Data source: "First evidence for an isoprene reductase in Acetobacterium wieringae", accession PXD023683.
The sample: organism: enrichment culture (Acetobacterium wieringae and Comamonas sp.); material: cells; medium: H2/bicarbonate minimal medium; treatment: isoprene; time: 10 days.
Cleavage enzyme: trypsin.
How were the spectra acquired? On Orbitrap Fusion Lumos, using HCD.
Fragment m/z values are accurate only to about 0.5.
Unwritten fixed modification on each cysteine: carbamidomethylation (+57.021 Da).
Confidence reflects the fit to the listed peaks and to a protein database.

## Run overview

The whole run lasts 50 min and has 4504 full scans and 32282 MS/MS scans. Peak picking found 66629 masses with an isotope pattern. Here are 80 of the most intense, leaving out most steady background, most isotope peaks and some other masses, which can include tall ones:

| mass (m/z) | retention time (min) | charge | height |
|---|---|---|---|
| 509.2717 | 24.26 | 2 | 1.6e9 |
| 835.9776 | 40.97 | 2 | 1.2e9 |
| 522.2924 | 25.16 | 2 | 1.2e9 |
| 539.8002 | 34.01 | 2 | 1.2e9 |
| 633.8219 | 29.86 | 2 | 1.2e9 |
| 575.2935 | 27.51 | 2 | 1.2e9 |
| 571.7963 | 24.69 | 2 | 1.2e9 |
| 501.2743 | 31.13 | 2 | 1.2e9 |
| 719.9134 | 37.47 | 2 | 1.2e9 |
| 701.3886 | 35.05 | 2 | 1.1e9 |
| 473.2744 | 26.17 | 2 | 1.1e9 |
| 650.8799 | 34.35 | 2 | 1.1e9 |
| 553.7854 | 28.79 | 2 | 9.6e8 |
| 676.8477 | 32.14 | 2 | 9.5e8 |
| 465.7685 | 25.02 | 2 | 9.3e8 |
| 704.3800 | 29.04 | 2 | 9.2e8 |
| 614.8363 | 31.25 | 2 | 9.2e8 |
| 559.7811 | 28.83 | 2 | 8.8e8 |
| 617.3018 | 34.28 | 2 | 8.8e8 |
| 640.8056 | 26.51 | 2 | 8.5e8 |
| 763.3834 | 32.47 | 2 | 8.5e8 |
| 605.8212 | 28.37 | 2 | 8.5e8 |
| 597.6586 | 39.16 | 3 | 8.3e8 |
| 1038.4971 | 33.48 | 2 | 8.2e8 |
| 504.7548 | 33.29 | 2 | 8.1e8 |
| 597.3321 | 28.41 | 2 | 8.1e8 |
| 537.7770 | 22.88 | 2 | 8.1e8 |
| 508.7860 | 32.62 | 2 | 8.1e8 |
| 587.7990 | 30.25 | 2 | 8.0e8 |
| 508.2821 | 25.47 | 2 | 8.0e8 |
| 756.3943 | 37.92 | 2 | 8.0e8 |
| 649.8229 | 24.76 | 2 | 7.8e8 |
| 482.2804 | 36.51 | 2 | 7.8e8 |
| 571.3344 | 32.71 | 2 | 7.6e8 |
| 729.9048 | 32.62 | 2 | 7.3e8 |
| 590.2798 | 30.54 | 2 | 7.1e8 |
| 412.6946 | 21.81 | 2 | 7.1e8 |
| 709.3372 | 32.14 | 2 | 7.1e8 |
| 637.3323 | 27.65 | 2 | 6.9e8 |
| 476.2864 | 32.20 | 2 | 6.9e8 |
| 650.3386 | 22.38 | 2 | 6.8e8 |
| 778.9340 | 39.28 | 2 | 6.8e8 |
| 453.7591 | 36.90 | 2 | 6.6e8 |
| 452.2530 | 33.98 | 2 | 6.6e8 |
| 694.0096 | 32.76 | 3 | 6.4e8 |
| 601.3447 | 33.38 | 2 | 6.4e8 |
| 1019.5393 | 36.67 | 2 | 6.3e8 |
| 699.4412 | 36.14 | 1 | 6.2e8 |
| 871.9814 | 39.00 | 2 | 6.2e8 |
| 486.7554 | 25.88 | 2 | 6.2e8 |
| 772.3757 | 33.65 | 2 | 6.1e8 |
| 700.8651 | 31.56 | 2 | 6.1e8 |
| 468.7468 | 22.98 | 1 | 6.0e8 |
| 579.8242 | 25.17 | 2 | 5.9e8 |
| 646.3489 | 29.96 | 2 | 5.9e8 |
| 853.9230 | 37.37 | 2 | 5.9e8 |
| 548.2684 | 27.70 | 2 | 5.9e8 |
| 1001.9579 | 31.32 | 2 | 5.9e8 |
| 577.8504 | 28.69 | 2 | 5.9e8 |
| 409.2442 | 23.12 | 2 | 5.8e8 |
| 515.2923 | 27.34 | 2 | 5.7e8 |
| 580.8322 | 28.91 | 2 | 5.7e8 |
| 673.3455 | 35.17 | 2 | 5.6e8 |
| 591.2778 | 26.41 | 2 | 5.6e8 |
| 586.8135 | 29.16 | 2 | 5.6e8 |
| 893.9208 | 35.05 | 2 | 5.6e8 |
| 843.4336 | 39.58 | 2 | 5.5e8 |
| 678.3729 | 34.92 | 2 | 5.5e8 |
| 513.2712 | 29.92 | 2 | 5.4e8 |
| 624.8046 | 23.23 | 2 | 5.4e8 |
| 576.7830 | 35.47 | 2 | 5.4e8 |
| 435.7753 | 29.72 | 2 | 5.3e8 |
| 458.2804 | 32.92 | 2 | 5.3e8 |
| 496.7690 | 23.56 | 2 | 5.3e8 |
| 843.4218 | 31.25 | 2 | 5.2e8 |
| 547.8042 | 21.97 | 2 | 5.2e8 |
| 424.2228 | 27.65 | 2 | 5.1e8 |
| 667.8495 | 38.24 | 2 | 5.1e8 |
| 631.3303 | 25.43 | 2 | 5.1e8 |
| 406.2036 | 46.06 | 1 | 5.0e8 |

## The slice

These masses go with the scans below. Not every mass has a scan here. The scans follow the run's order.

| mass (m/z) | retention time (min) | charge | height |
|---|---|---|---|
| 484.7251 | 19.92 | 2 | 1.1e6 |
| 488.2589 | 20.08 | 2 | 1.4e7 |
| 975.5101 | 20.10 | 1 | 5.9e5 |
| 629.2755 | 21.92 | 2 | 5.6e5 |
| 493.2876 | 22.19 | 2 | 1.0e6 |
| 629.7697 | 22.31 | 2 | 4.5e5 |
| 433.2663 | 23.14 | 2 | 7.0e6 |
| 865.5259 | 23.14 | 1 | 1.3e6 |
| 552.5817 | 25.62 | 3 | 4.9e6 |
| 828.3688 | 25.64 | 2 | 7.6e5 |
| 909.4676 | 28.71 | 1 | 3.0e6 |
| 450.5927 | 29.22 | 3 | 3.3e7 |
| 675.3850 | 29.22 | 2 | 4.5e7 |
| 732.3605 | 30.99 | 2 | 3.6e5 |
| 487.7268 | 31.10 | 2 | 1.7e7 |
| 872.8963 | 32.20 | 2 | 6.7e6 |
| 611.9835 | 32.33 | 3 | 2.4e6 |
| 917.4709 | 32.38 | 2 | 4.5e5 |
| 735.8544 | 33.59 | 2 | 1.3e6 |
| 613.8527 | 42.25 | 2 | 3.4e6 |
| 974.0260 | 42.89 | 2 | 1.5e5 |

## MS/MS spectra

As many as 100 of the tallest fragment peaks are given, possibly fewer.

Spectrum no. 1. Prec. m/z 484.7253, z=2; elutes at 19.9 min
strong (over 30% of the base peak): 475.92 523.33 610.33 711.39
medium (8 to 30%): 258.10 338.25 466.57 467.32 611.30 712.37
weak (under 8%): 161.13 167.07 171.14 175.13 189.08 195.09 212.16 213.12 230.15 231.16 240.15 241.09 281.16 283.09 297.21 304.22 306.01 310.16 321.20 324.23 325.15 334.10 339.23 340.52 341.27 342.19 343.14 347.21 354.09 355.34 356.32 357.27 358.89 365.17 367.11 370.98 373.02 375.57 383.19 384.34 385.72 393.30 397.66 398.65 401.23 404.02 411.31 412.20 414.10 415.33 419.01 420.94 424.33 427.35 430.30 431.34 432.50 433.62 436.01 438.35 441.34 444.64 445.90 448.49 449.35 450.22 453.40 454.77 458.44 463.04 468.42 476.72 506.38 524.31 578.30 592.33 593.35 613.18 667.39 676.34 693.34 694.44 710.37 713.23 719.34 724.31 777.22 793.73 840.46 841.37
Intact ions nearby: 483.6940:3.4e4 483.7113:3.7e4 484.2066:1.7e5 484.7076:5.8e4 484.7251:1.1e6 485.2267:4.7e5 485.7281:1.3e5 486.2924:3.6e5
Annotated peaks: 475.92 -> parent-H2O²⁺, 711.39 -> y6, 610.33 -> y5, 523.33 -> y4, 712.37 -> y6+i, 611.30 -> y5+i, 338.25 -> y2, 258.10 -> b2, 524.31 -> y4+i, 240.15 -> b2-H2O, 230.15 -> a2, 840.46 -> y7, 175.13 -> y1, 342.19 -> b3-NH3, 841.37 -> y7+i, 592.33 -> y5-H2O, 341.27 -> b3-H2O, 321.20 -> y2-NH3, 693.34 -> y6-H2O
Peptide candidates:
- QETSGQYR	0.99

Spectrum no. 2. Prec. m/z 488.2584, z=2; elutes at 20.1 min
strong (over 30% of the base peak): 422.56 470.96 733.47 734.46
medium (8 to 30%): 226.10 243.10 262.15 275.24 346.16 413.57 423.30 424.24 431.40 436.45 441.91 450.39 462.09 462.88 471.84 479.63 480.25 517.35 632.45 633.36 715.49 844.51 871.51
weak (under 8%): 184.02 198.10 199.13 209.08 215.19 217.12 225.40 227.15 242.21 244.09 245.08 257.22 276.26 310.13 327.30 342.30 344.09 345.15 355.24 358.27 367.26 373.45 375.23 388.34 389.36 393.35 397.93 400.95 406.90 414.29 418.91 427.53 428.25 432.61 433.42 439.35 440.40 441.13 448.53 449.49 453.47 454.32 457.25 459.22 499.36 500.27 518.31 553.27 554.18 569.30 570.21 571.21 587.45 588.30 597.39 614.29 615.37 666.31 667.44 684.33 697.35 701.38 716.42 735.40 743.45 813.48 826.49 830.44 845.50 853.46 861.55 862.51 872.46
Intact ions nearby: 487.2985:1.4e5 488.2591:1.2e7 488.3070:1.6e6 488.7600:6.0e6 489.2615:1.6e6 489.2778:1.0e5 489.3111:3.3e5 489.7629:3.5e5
Annotated peaks: 733.47 -> y6, 734.46 -> y6+i, 243.10 -> b2, 226.10 -> b2-NH3, 632.45 -> y5, 517.35 -> y4, 275.24 -> y2, 844.51 -> y7-NH3, 431.40 -> y7²⁺, 715.49 -> y6-H2O, 633.36 -> y5+i, 459.22 -> b4, 388.34 -> y3, 861.55 -> y7, 845.50 -> y7-NH3+i, 588.30 -> b5, 862.51 -> y7+i, 518.31 -> y4+i, 344.09 -> b3, 499.36 -> y4-H2O, 684.33 -> b6-NH3, 389.36 -> y3+i, 701.38 -> b6, 215.19 -> a2, 257.22 -> y2-H2O
Peptide candidates:
- NQTDELKK	0.99

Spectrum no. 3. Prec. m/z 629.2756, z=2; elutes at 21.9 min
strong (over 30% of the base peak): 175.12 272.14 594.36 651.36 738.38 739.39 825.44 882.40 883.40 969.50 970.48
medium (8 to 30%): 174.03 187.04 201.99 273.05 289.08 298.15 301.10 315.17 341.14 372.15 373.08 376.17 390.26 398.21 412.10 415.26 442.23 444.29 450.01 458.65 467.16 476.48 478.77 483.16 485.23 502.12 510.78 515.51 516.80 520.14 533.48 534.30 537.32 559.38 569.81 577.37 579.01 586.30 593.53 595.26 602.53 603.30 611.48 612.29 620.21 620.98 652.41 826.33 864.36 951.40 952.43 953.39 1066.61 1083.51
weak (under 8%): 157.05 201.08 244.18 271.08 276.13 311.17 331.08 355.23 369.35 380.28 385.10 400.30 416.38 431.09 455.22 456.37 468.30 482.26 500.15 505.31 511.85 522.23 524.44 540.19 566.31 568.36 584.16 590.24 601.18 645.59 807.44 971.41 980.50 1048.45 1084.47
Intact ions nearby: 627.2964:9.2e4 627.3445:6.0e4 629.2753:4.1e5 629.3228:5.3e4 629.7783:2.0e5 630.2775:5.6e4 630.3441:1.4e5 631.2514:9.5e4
Annotated peaks: 882.40 -> y9, 969.50 -> y10, 738.38 -> y7, 825.44 -> y8, 883.40 -> y9+i, 651.36 -> y6, 272.14 -> b3-NH3, 970.48 -> y10+i, 175.12 -> y1 or b2, 594.36 -> y5, 739.39 -> y7+i, 826.33 -> y8+i, 652.41 -> y6+i, 1083.51 -> y11 or b12, 390.26 -> y3, 289.08 -> b3 or y2, 951.40 -> b11-H2O, 485.23 -> y10²⁺, 415.26 -> b5-H2O, 620.21 -> parent-H2O²⁺, 376.17 -> b4, 595.26 -> y5+i, 537.32 -> y4, 590.24 -> b7-NH3, 807.44 -> y8-H2O
Peptide candidates:
- SSNSGSSGGFTNR	0.99

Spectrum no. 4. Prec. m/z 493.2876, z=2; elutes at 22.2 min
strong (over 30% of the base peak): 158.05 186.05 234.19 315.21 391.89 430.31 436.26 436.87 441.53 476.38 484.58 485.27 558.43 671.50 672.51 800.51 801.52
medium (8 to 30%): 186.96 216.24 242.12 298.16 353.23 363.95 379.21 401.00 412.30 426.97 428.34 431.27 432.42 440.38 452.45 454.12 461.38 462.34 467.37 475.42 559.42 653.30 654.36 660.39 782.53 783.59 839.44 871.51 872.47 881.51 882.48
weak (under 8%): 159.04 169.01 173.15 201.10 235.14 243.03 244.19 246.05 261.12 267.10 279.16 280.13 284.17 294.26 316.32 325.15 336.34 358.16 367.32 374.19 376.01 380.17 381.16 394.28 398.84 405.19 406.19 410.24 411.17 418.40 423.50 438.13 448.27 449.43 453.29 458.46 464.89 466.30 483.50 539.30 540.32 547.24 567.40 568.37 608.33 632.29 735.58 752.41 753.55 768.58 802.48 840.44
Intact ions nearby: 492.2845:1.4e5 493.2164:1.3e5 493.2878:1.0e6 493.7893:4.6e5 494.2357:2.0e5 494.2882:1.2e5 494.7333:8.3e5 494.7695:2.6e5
Annotated peaks: 430.31 -> y4, 800.51 -> y7, 671.50 -> y6, 186.05 -> b2, 484.58 -> parent-H2O²⁺, 158.05 -> a2, 436.26 -> y8²⁺, 558.43 -> y5, 801.52 -> y7+i, 315.21 -> b3, 672.51 -> y6+i, 234.19 -> y2, 485.27 -> parent-NH3²⁺, 782.53 -> y7-H2O, 431.27 -> y4+i, 428.34 -> b4, 412.30 -> y4-H2O, 871.51 -> y8, 559.42 -> y5+i, 401.00 -> y7²⁺, 839.44 -> b8, 653.30 -> b6, 298.16 -> b3-NH3, 783.59 -> y7-H2O+i, 872.47 -> y8+i, 752.41 -> b7, 840.44 -> b8+i, 410.24 -> b4-H2O, 539.30 -> b5-NH3
Peptide candidates:
- NAELKPVSK	0.99

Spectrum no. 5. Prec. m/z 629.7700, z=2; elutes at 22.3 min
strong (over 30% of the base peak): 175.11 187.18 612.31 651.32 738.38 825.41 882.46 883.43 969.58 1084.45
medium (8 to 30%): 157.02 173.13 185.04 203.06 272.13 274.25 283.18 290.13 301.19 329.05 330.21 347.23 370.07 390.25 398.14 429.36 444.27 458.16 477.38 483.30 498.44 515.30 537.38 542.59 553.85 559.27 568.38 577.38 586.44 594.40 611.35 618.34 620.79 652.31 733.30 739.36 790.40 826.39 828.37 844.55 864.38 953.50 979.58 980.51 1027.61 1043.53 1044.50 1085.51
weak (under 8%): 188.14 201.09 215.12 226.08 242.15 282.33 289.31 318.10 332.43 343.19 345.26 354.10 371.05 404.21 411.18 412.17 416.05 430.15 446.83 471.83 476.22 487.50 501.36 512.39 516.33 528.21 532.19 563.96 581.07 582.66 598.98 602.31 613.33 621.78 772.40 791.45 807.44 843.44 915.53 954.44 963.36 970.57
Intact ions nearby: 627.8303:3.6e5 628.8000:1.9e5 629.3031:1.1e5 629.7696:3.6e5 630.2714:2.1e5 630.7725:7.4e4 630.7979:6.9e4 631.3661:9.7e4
Against scan 3, the neutral mass is about 0.99 Da heavier. Shared peaks include that scan's y3, y4, y5, y6, y7, y8, y9 and y10.
Annotated peaks: 882.46 -> y9, 738.38 -> y7, 651.32 -> y6, 175.11 -> y1 or b2, 1084.45 -> y11, 825.41 -> y8, 883.43 -> y9+i, 969.58 -> y10, 739.36 -> y7+i, 620.79 -> parent-H2O²⁺, 1085.51 -> y11+i, 594.40 -> y5, 826.39 -> y8+i, 577.38 -> y5-NH3 or y12-H2O²⁺, 272.13 -> b3-H2O or y2-NH3, 586.44 -> y12²⁺, 652.31 -> y6+i, 157.02 -> b2-H2O, 537.38 -> y4, 390.25 -> y3, 864.38 -> y9-H2O, 290.13 -> b3, 289.31 -> y2, 970.57 -> y10+i, 807.44 -> y8-H2O
Peptide candidates:
- SSN[+0.9840]SGSSGGFTNR	0.98

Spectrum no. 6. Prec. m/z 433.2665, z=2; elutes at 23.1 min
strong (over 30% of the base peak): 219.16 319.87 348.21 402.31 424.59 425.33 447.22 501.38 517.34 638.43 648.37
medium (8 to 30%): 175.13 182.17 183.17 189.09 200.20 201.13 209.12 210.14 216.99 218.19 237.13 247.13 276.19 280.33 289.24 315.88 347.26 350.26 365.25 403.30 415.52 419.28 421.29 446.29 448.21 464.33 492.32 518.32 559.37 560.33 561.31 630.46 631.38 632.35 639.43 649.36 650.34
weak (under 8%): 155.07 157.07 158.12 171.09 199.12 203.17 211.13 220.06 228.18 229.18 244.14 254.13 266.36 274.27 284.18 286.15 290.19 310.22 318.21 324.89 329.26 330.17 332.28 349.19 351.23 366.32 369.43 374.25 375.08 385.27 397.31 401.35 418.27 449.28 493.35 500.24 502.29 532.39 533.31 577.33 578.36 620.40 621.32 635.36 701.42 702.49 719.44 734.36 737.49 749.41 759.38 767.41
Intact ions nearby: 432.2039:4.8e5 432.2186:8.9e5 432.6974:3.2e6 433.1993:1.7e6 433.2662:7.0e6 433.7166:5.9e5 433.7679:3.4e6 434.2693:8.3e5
Annotated peaks: 424.59 -> parent-H2O²⁺, 648.37 -> b6, 638.43 -> y6, 402.31 -> y4, 319.87 -> y6²⁺, 348.21 -> b3-NH3, 447.22 -> b4-NH3, 501.38 -> y5, 200.20 -> a2 or y2-H2O, 631.38 -> b6-NH3, 560.33 -> b5-NH3, 289.24 -> y3, 218.19 -> y2, 649.36 -> b6+i, 639.43 -> y6+i, 446.29 -> b4-H2O, 347.26 -> b3-H2O, 630.46 -> b6-H2O, 210.14 -> b2-H2O, 403.30 -> y4+i, 632.35 -> b6-NH3+i, 365.25 -> b3, 464.33 -> b4, 559.37 -> b5-H2O, 561.31 -> b5-NH3+i, 502.29 -> y5+i, 702.49 -> b7-NH3, 701.42 -> b7-H2O, 385.27 -> y4-NH3, 577.33 -> b5, 719.44 -> b7, 366.32 -> b3+i, 737.49 -> y7, 228.18 -> b2
Peptide candidates:
- QVHVIAAK	0.99

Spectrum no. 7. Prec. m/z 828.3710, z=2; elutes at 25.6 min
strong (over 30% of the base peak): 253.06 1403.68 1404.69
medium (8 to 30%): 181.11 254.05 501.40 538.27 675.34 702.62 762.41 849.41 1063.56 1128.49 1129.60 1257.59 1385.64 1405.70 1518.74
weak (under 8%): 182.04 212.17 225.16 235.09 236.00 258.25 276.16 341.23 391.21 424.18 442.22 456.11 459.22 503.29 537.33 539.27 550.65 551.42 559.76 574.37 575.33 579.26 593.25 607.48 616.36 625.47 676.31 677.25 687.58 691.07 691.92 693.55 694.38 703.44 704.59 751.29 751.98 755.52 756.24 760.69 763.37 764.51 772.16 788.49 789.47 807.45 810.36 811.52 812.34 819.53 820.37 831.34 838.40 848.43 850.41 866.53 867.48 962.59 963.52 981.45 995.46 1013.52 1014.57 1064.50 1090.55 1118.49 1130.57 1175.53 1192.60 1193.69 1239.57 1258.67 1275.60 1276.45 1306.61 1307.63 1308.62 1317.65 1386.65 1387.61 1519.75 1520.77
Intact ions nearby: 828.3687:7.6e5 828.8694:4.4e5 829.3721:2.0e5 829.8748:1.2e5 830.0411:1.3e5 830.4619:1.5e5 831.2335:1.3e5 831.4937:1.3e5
Annotated peaks: 253.06 -> b2, 1403.68 -> y12, 1404.69 -> y12+i, 849.41 -> y7, 675.34 -> y5, 702.62 -> y12²⁺, 538.27 -> y4, 762.41 -> y6, 1063.56 -> y9, 1385.64 -> y12-H2O, 1518.74 -> y13, 391.21 -> y3, 276.16 -> y2, 850.41 -> y7+i, 235.09 -> b2-H2O, 1306.61 -> y11, 1064.50 -> y9+i, 225.16 -> a2, 1192.60 -> y10, 831.34 -> y7-H2O, 258.25 -> y2-H2O, 981.45 -> b9, 763.37 -> y6+i, 539.27 -> y4+i, 1519.75 -> y13+i, 1193.69 -> y10+i, 1118.49 -> b10, 789.47 -> b7-H2O, 1090.55 -> a10, 807.45 -> b7, 1175.53 -> y10-NH3, 593.25 -> b5
Peptide candidates:
- HDPNETISSHFDEK	0.99

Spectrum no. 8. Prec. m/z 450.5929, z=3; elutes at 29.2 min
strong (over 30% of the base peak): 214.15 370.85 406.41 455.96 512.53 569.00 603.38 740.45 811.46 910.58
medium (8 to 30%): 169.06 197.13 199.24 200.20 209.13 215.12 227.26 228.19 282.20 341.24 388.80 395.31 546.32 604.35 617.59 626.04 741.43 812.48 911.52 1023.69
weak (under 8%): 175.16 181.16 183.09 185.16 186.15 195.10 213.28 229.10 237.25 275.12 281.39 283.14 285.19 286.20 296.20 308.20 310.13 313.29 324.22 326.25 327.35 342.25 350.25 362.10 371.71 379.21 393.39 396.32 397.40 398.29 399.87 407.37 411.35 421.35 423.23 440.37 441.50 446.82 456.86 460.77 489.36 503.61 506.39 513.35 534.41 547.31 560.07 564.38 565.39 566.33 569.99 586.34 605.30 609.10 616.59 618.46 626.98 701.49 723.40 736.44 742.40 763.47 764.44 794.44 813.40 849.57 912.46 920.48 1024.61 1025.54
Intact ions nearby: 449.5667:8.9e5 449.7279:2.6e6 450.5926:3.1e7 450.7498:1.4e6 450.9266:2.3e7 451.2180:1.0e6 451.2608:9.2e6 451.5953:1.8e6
Annotated peaks: 370.85 -> y7²⁺, 603.38 -> y6, 811.46 -> y8, 455.96 -> y9²⁺, 740.45 -> y7, 406.41 -> y8²⁺, 512.53 -> y10²⁺, 214.15 -> b2, 569.00 -> y11²⁺, 910.58 -> y9, 812.48 -> y8+i, 626.04 -> y12²⁺, 604.35 -> y6+i, 741.43 -> y7+i, 911.52 -> y9+i, 546.32 -> y5, 197.13 -> b2-NH3, 1023.69 -> y10, 175.16 -> y1, 1024.61 -> y10+i, 440.37 -> b4, 547.31 -> y5+i, 489.36 -> y4
Peptide candidates:
- VNLLVAHGGSNIR	0.99

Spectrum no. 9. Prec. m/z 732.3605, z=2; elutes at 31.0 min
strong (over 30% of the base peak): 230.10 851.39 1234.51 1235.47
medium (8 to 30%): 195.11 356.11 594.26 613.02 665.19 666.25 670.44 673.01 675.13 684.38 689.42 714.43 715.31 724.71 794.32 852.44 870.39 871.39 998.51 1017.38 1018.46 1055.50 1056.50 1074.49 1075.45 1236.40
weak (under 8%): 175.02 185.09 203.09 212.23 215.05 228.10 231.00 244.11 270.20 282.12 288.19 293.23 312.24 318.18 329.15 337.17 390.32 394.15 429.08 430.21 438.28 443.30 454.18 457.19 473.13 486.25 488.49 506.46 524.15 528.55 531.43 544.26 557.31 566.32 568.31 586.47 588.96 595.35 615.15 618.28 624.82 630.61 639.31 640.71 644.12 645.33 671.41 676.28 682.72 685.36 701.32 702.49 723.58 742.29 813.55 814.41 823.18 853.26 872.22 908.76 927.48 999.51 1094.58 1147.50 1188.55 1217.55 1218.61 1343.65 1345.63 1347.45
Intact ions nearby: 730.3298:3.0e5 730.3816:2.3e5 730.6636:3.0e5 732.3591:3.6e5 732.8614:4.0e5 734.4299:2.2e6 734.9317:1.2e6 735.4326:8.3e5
Annotated peaks: no assignments
Peptide candidates: unassigned

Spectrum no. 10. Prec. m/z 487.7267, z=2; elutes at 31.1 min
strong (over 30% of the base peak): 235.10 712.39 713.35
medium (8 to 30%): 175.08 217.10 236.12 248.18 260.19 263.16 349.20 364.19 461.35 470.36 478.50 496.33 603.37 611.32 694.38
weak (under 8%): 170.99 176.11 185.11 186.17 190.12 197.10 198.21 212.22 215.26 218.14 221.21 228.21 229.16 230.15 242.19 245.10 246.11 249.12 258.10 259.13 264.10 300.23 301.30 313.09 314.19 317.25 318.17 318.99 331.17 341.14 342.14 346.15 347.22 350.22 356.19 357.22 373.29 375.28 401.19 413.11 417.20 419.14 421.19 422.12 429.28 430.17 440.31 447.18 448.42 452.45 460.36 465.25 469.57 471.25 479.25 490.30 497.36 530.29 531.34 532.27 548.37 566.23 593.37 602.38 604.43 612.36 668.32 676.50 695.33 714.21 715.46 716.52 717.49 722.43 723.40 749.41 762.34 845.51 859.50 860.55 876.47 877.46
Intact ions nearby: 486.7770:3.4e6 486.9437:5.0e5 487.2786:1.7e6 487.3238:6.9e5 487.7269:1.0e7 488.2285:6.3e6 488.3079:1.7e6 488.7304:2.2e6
Annotated peaks: 235.10 -> a2, 712.39 -> y6, 713.35 -> y6+i, 611.32 -> y5, 496.33 -> y4, 263.16 -> b2, 349.20 -> y3, 248.18 -> y2, 364.19 -> b3, 461.35 -> b4-H2O, 694.38 -> y6-H2O, 612.36 -> y5+i, 497.36 -> y4+i, 230.15 -> y2-H2O, 346.15 -> b3-H2O, 859.50 -> y7, 245.10 -> b2-H2O, 860.55 -> y7+i, 350.22 -> y3+i
Peptide candidates:
- DFTDFTTK	0.99

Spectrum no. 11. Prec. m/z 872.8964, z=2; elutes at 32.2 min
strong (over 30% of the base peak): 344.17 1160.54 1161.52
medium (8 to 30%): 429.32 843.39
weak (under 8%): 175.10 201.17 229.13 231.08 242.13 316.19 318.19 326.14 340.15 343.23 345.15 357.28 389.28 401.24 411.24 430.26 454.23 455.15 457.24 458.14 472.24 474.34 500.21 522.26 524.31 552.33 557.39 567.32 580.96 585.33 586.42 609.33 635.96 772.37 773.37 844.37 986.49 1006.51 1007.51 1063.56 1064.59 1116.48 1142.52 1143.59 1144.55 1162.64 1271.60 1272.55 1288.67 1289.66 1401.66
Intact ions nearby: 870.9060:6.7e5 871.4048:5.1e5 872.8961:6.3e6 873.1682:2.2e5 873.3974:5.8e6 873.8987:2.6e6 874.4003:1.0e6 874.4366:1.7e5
Annotated peaks: 1160.54 -> y10, 1161.52 -> y10+i, 344.17 -> b3, 429.32 -> a4, 843.39 -> y7, 457.24 -> b4, 1288.67 -> y11, 1271.60 -> y11-NH3, 1063.56 -> y9, 175.10 -> y1, 772.37 -> y6, 229.13 -> b2, 635.96 -> y11-H2O²⁺, 1289.66 -> y11+i, 201.17 -> a2, 609.33 -> y5, 1143.59 -> y10-NH3, 580.96 -> y10²⁺, 844.37 -> y7+i, 1142.52 -> y10-H2O, 585.33 -> b5, 1006.51 -> y8, 1272.55 -> y11-NH3+i, 522.26 -> y4, 326.14 -> b3-H2O, 773.37 -> y6+i, 1064.59 -> y9+i, 567.32 -> b5-H2O, 458.14 -> b4+i, 1007.51 -> y8+i, 1144.55 -> y10-NH3+i, 586.42 -> b5+i, 316.19 -> a3
Peptide candidates:
- LDDLQPGYAYSTMDR	0.99

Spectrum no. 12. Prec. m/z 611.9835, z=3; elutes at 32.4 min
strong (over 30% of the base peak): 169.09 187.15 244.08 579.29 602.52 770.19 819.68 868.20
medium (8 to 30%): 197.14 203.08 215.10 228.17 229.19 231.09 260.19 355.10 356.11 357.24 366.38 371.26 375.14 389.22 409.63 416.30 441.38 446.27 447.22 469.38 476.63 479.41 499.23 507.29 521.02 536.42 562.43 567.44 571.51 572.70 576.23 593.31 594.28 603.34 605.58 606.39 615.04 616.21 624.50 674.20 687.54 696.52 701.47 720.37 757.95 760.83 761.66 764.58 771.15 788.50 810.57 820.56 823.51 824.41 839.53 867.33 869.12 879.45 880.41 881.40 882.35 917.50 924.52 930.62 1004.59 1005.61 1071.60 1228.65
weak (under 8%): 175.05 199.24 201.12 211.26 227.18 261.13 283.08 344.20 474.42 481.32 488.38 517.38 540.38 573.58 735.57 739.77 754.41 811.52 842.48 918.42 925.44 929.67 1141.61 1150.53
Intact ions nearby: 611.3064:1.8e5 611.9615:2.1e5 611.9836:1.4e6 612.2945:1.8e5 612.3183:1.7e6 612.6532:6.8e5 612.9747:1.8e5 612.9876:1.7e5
Annotated peaks: 770.19 -> y13²⁺, 579.29 -> y15³⁺, 819.68 -> y14²⁺, 868.20 -> y15²⁺, 169.09 -> a2, 602.52 -> y5, 197.14 -> b2, 615.04 -> y11²⁺, 1004.59 -> y9, 696.52 -> y12²⁺, 571.51 -> y10²⁺, 260.19 -> y2, 788.50 -> y7, 603.34 -> y5+i, 917.50 -> y8 or b8, 1228.65 -> y11, 701.47 -> y6, 1005.61 -> y9+i, 606.39 -> b5, 371.26 -> y3-H2O, 567.44 -> b10²⁺, 389.22 -> y3, 674.20 -> b12²⁺, 488.38 -> y4, 1141.61 -> y10
Peptide candidates:
- VPVFYSHSESVNVELK	0.99

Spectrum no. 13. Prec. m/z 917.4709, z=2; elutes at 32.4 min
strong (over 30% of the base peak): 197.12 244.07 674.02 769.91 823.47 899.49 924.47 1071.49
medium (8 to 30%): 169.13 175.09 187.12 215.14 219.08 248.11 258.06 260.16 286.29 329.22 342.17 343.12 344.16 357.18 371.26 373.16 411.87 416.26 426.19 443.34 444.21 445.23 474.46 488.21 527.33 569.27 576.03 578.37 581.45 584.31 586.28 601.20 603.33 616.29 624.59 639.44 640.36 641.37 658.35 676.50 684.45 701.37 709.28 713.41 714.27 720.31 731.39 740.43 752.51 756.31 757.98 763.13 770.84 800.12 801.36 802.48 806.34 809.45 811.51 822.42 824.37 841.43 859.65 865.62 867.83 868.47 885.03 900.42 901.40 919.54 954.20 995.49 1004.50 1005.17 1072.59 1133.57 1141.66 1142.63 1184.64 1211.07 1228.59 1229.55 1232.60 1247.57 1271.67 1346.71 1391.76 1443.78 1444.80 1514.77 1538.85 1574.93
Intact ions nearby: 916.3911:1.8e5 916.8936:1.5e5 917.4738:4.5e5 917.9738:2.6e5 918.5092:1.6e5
The same neutral mass as scan 12, in a different charge state and at about the same time. Recurring here: that scan's b12²⁺, y2, y4, y6, y9, y10, y11 and y13²⁺.
Annotated peaks: 899.49 -> b8-H2O or y8-H2O, 769.91 -> y13²⁺, 674.02 -> b12²⁺, 197.12 -> b2, 1391.76 -> y12, 1346.71 -> b12, 260.16 -> y2, 1141.66 -> y10, 1004.50 -> y9, 802.48 -> a7, 1228.59 -> y11, 371.26 -> y3-H2O, 443.34 -> b4, 488.21 -> y4, 1133.57 -> b10, 701.37 -> y6, 169.13 -> a2, 1232.60 -> b11, 584.31 -> y5-H2O, 1142.63 -> y10+i, 578.37 -> a5, 1538.85 -> y13
Peptide candidates:
- VPVFYSHSESVNVELK	0.99

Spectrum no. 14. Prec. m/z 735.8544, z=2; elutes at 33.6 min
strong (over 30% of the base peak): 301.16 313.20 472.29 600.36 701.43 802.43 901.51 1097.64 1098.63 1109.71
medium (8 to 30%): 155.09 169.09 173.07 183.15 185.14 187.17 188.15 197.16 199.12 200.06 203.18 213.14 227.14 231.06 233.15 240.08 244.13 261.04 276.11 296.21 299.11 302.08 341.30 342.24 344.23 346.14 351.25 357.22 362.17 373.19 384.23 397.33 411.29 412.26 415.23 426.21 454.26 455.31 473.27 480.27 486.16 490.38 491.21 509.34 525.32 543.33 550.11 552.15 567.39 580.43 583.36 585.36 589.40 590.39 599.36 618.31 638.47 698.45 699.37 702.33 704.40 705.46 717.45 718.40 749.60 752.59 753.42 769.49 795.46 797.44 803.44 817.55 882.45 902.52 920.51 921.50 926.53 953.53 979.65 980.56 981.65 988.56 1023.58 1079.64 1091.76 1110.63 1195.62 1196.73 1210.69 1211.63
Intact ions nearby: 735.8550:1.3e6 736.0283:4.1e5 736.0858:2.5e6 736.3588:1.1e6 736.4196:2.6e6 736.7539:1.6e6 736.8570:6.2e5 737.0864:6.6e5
Annotated peaks: 472.29 -> y4-H2O, 1109.71 -> y9, 980.56 -> y8, 1210.69 -> y10, 261.04 -> b2, 1110.63 -> y9+i, 704.40 -> y6, 981.65 -> y8+i, 589.40 -> y5, 817.55 -> y7, 233.15 -> a2, 882.45 -> b7, 491.21 -> b4, 362.17 -> b3, 1211.63 -> y10+i, 276.11 -> y2, 1195.62 -> b10, 705.46 -> y6+i, 490.38 -> y4, 473.27 -> y4-H2O+i
Peptide candidates:
- METEYIDVTIEK	0.98

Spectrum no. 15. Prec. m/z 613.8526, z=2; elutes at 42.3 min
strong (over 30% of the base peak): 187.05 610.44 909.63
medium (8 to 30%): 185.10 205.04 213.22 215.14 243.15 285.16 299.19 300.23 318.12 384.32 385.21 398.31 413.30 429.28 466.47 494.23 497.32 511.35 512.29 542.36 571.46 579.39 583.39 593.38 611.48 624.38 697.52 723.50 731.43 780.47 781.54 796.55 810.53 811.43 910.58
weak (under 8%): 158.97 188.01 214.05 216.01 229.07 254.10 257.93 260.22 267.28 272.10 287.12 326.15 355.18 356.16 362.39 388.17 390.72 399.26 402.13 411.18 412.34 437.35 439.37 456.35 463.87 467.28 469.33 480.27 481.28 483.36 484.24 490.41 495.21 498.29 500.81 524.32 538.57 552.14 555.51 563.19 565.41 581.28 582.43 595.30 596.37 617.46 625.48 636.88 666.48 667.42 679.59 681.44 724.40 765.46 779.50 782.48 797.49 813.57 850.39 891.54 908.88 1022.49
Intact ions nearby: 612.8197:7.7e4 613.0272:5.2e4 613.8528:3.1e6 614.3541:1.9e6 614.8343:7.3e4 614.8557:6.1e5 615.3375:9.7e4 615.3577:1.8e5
Annotated peaks: 187.05 -> y2-H2O, 909.63 -> b9, 610.44 -> b6, 497.32 -> b5, 205.04 -> y2, 910.58 -> b9+i, 611.48 -> b6+i, 185.10 -> a2, 723.50 -> b7, 213.22 -> b2, 593.38 -> b6-NH3, 318.12 -> y3, 780.47 -> b8, 429.28 -> y4-H2O, 582.43 -> a6, 469.33 -> a5, 498.29 -> b5+i, 891.54 -> b9-H2O, 480.27 -> b5-NH3, 724.40 -> b7+i
Peptide candidates:
- VLVGQIIGEIEG	0.99

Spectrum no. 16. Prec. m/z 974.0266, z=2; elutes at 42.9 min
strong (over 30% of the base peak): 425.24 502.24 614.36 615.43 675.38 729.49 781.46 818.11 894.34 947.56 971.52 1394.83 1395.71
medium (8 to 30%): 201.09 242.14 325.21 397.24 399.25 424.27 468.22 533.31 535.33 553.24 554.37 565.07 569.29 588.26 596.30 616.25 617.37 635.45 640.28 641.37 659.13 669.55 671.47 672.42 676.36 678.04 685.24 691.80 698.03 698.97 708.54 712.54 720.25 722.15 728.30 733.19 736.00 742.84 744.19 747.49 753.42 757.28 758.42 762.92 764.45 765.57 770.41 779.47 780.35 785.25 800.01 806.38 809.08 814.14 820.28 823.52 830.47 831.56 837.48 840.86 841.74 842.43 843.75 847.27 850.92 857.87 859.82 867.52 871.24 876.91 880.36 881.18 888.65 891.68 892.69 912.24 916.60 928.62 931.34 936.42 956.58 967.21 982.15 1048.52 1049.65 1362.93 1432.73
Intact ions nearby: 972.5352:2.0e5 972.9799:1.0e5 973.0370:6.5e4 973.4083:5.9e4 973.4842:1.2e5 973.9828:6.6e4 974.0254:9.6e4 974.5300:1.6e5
Annotated peaks: no assignments
Peptide candidates: none found

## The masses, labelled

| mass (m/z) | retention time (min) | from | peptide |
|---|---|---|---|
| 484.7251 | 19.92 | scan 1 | QETSGQYR |
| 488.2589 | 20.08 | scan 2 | NQTDELKK |
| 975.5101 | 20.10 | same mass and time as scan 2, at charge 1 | NQTDELKK |
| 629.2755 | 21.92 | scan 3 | SSNSGSSGGFTNR |
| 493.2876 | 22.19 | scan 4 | NAELKPVSK |
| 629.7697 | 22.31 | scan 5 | SSN[+0.9840]SGSSGGFTNR |
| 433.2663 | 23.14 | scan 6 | QVHVIAAK |
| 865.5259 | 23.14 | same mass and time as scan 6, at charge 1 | QVHVIAAK |
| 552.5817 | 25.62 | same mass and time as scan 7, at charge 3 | HDPNETISSHFDEK |
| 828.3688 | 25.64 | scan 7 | HDPNETISSHFDEK |
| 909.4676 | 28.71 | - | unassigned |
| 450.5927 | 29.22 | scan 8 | VNLLVAHGGSNIR |
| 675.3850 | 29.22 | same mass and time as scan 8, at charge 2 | VNLLVAHGGSNIR |
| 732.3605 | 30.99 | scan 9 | unassigned |
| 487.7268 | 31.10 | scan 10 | DFTDFTTK |
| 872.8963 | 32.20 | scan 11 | LDDLQPGYAYSTMDR |
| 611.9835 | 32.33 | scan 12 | VPVFYSHSESVNVELK |
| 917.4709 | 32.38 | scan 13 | VPVFYSHSESVNVELK |
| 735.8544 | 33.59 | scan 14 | METEYIDVTIEK |
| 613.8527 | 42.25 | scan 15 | VLVGQIIGEIEG |
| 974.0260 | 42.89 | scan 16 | unassigned |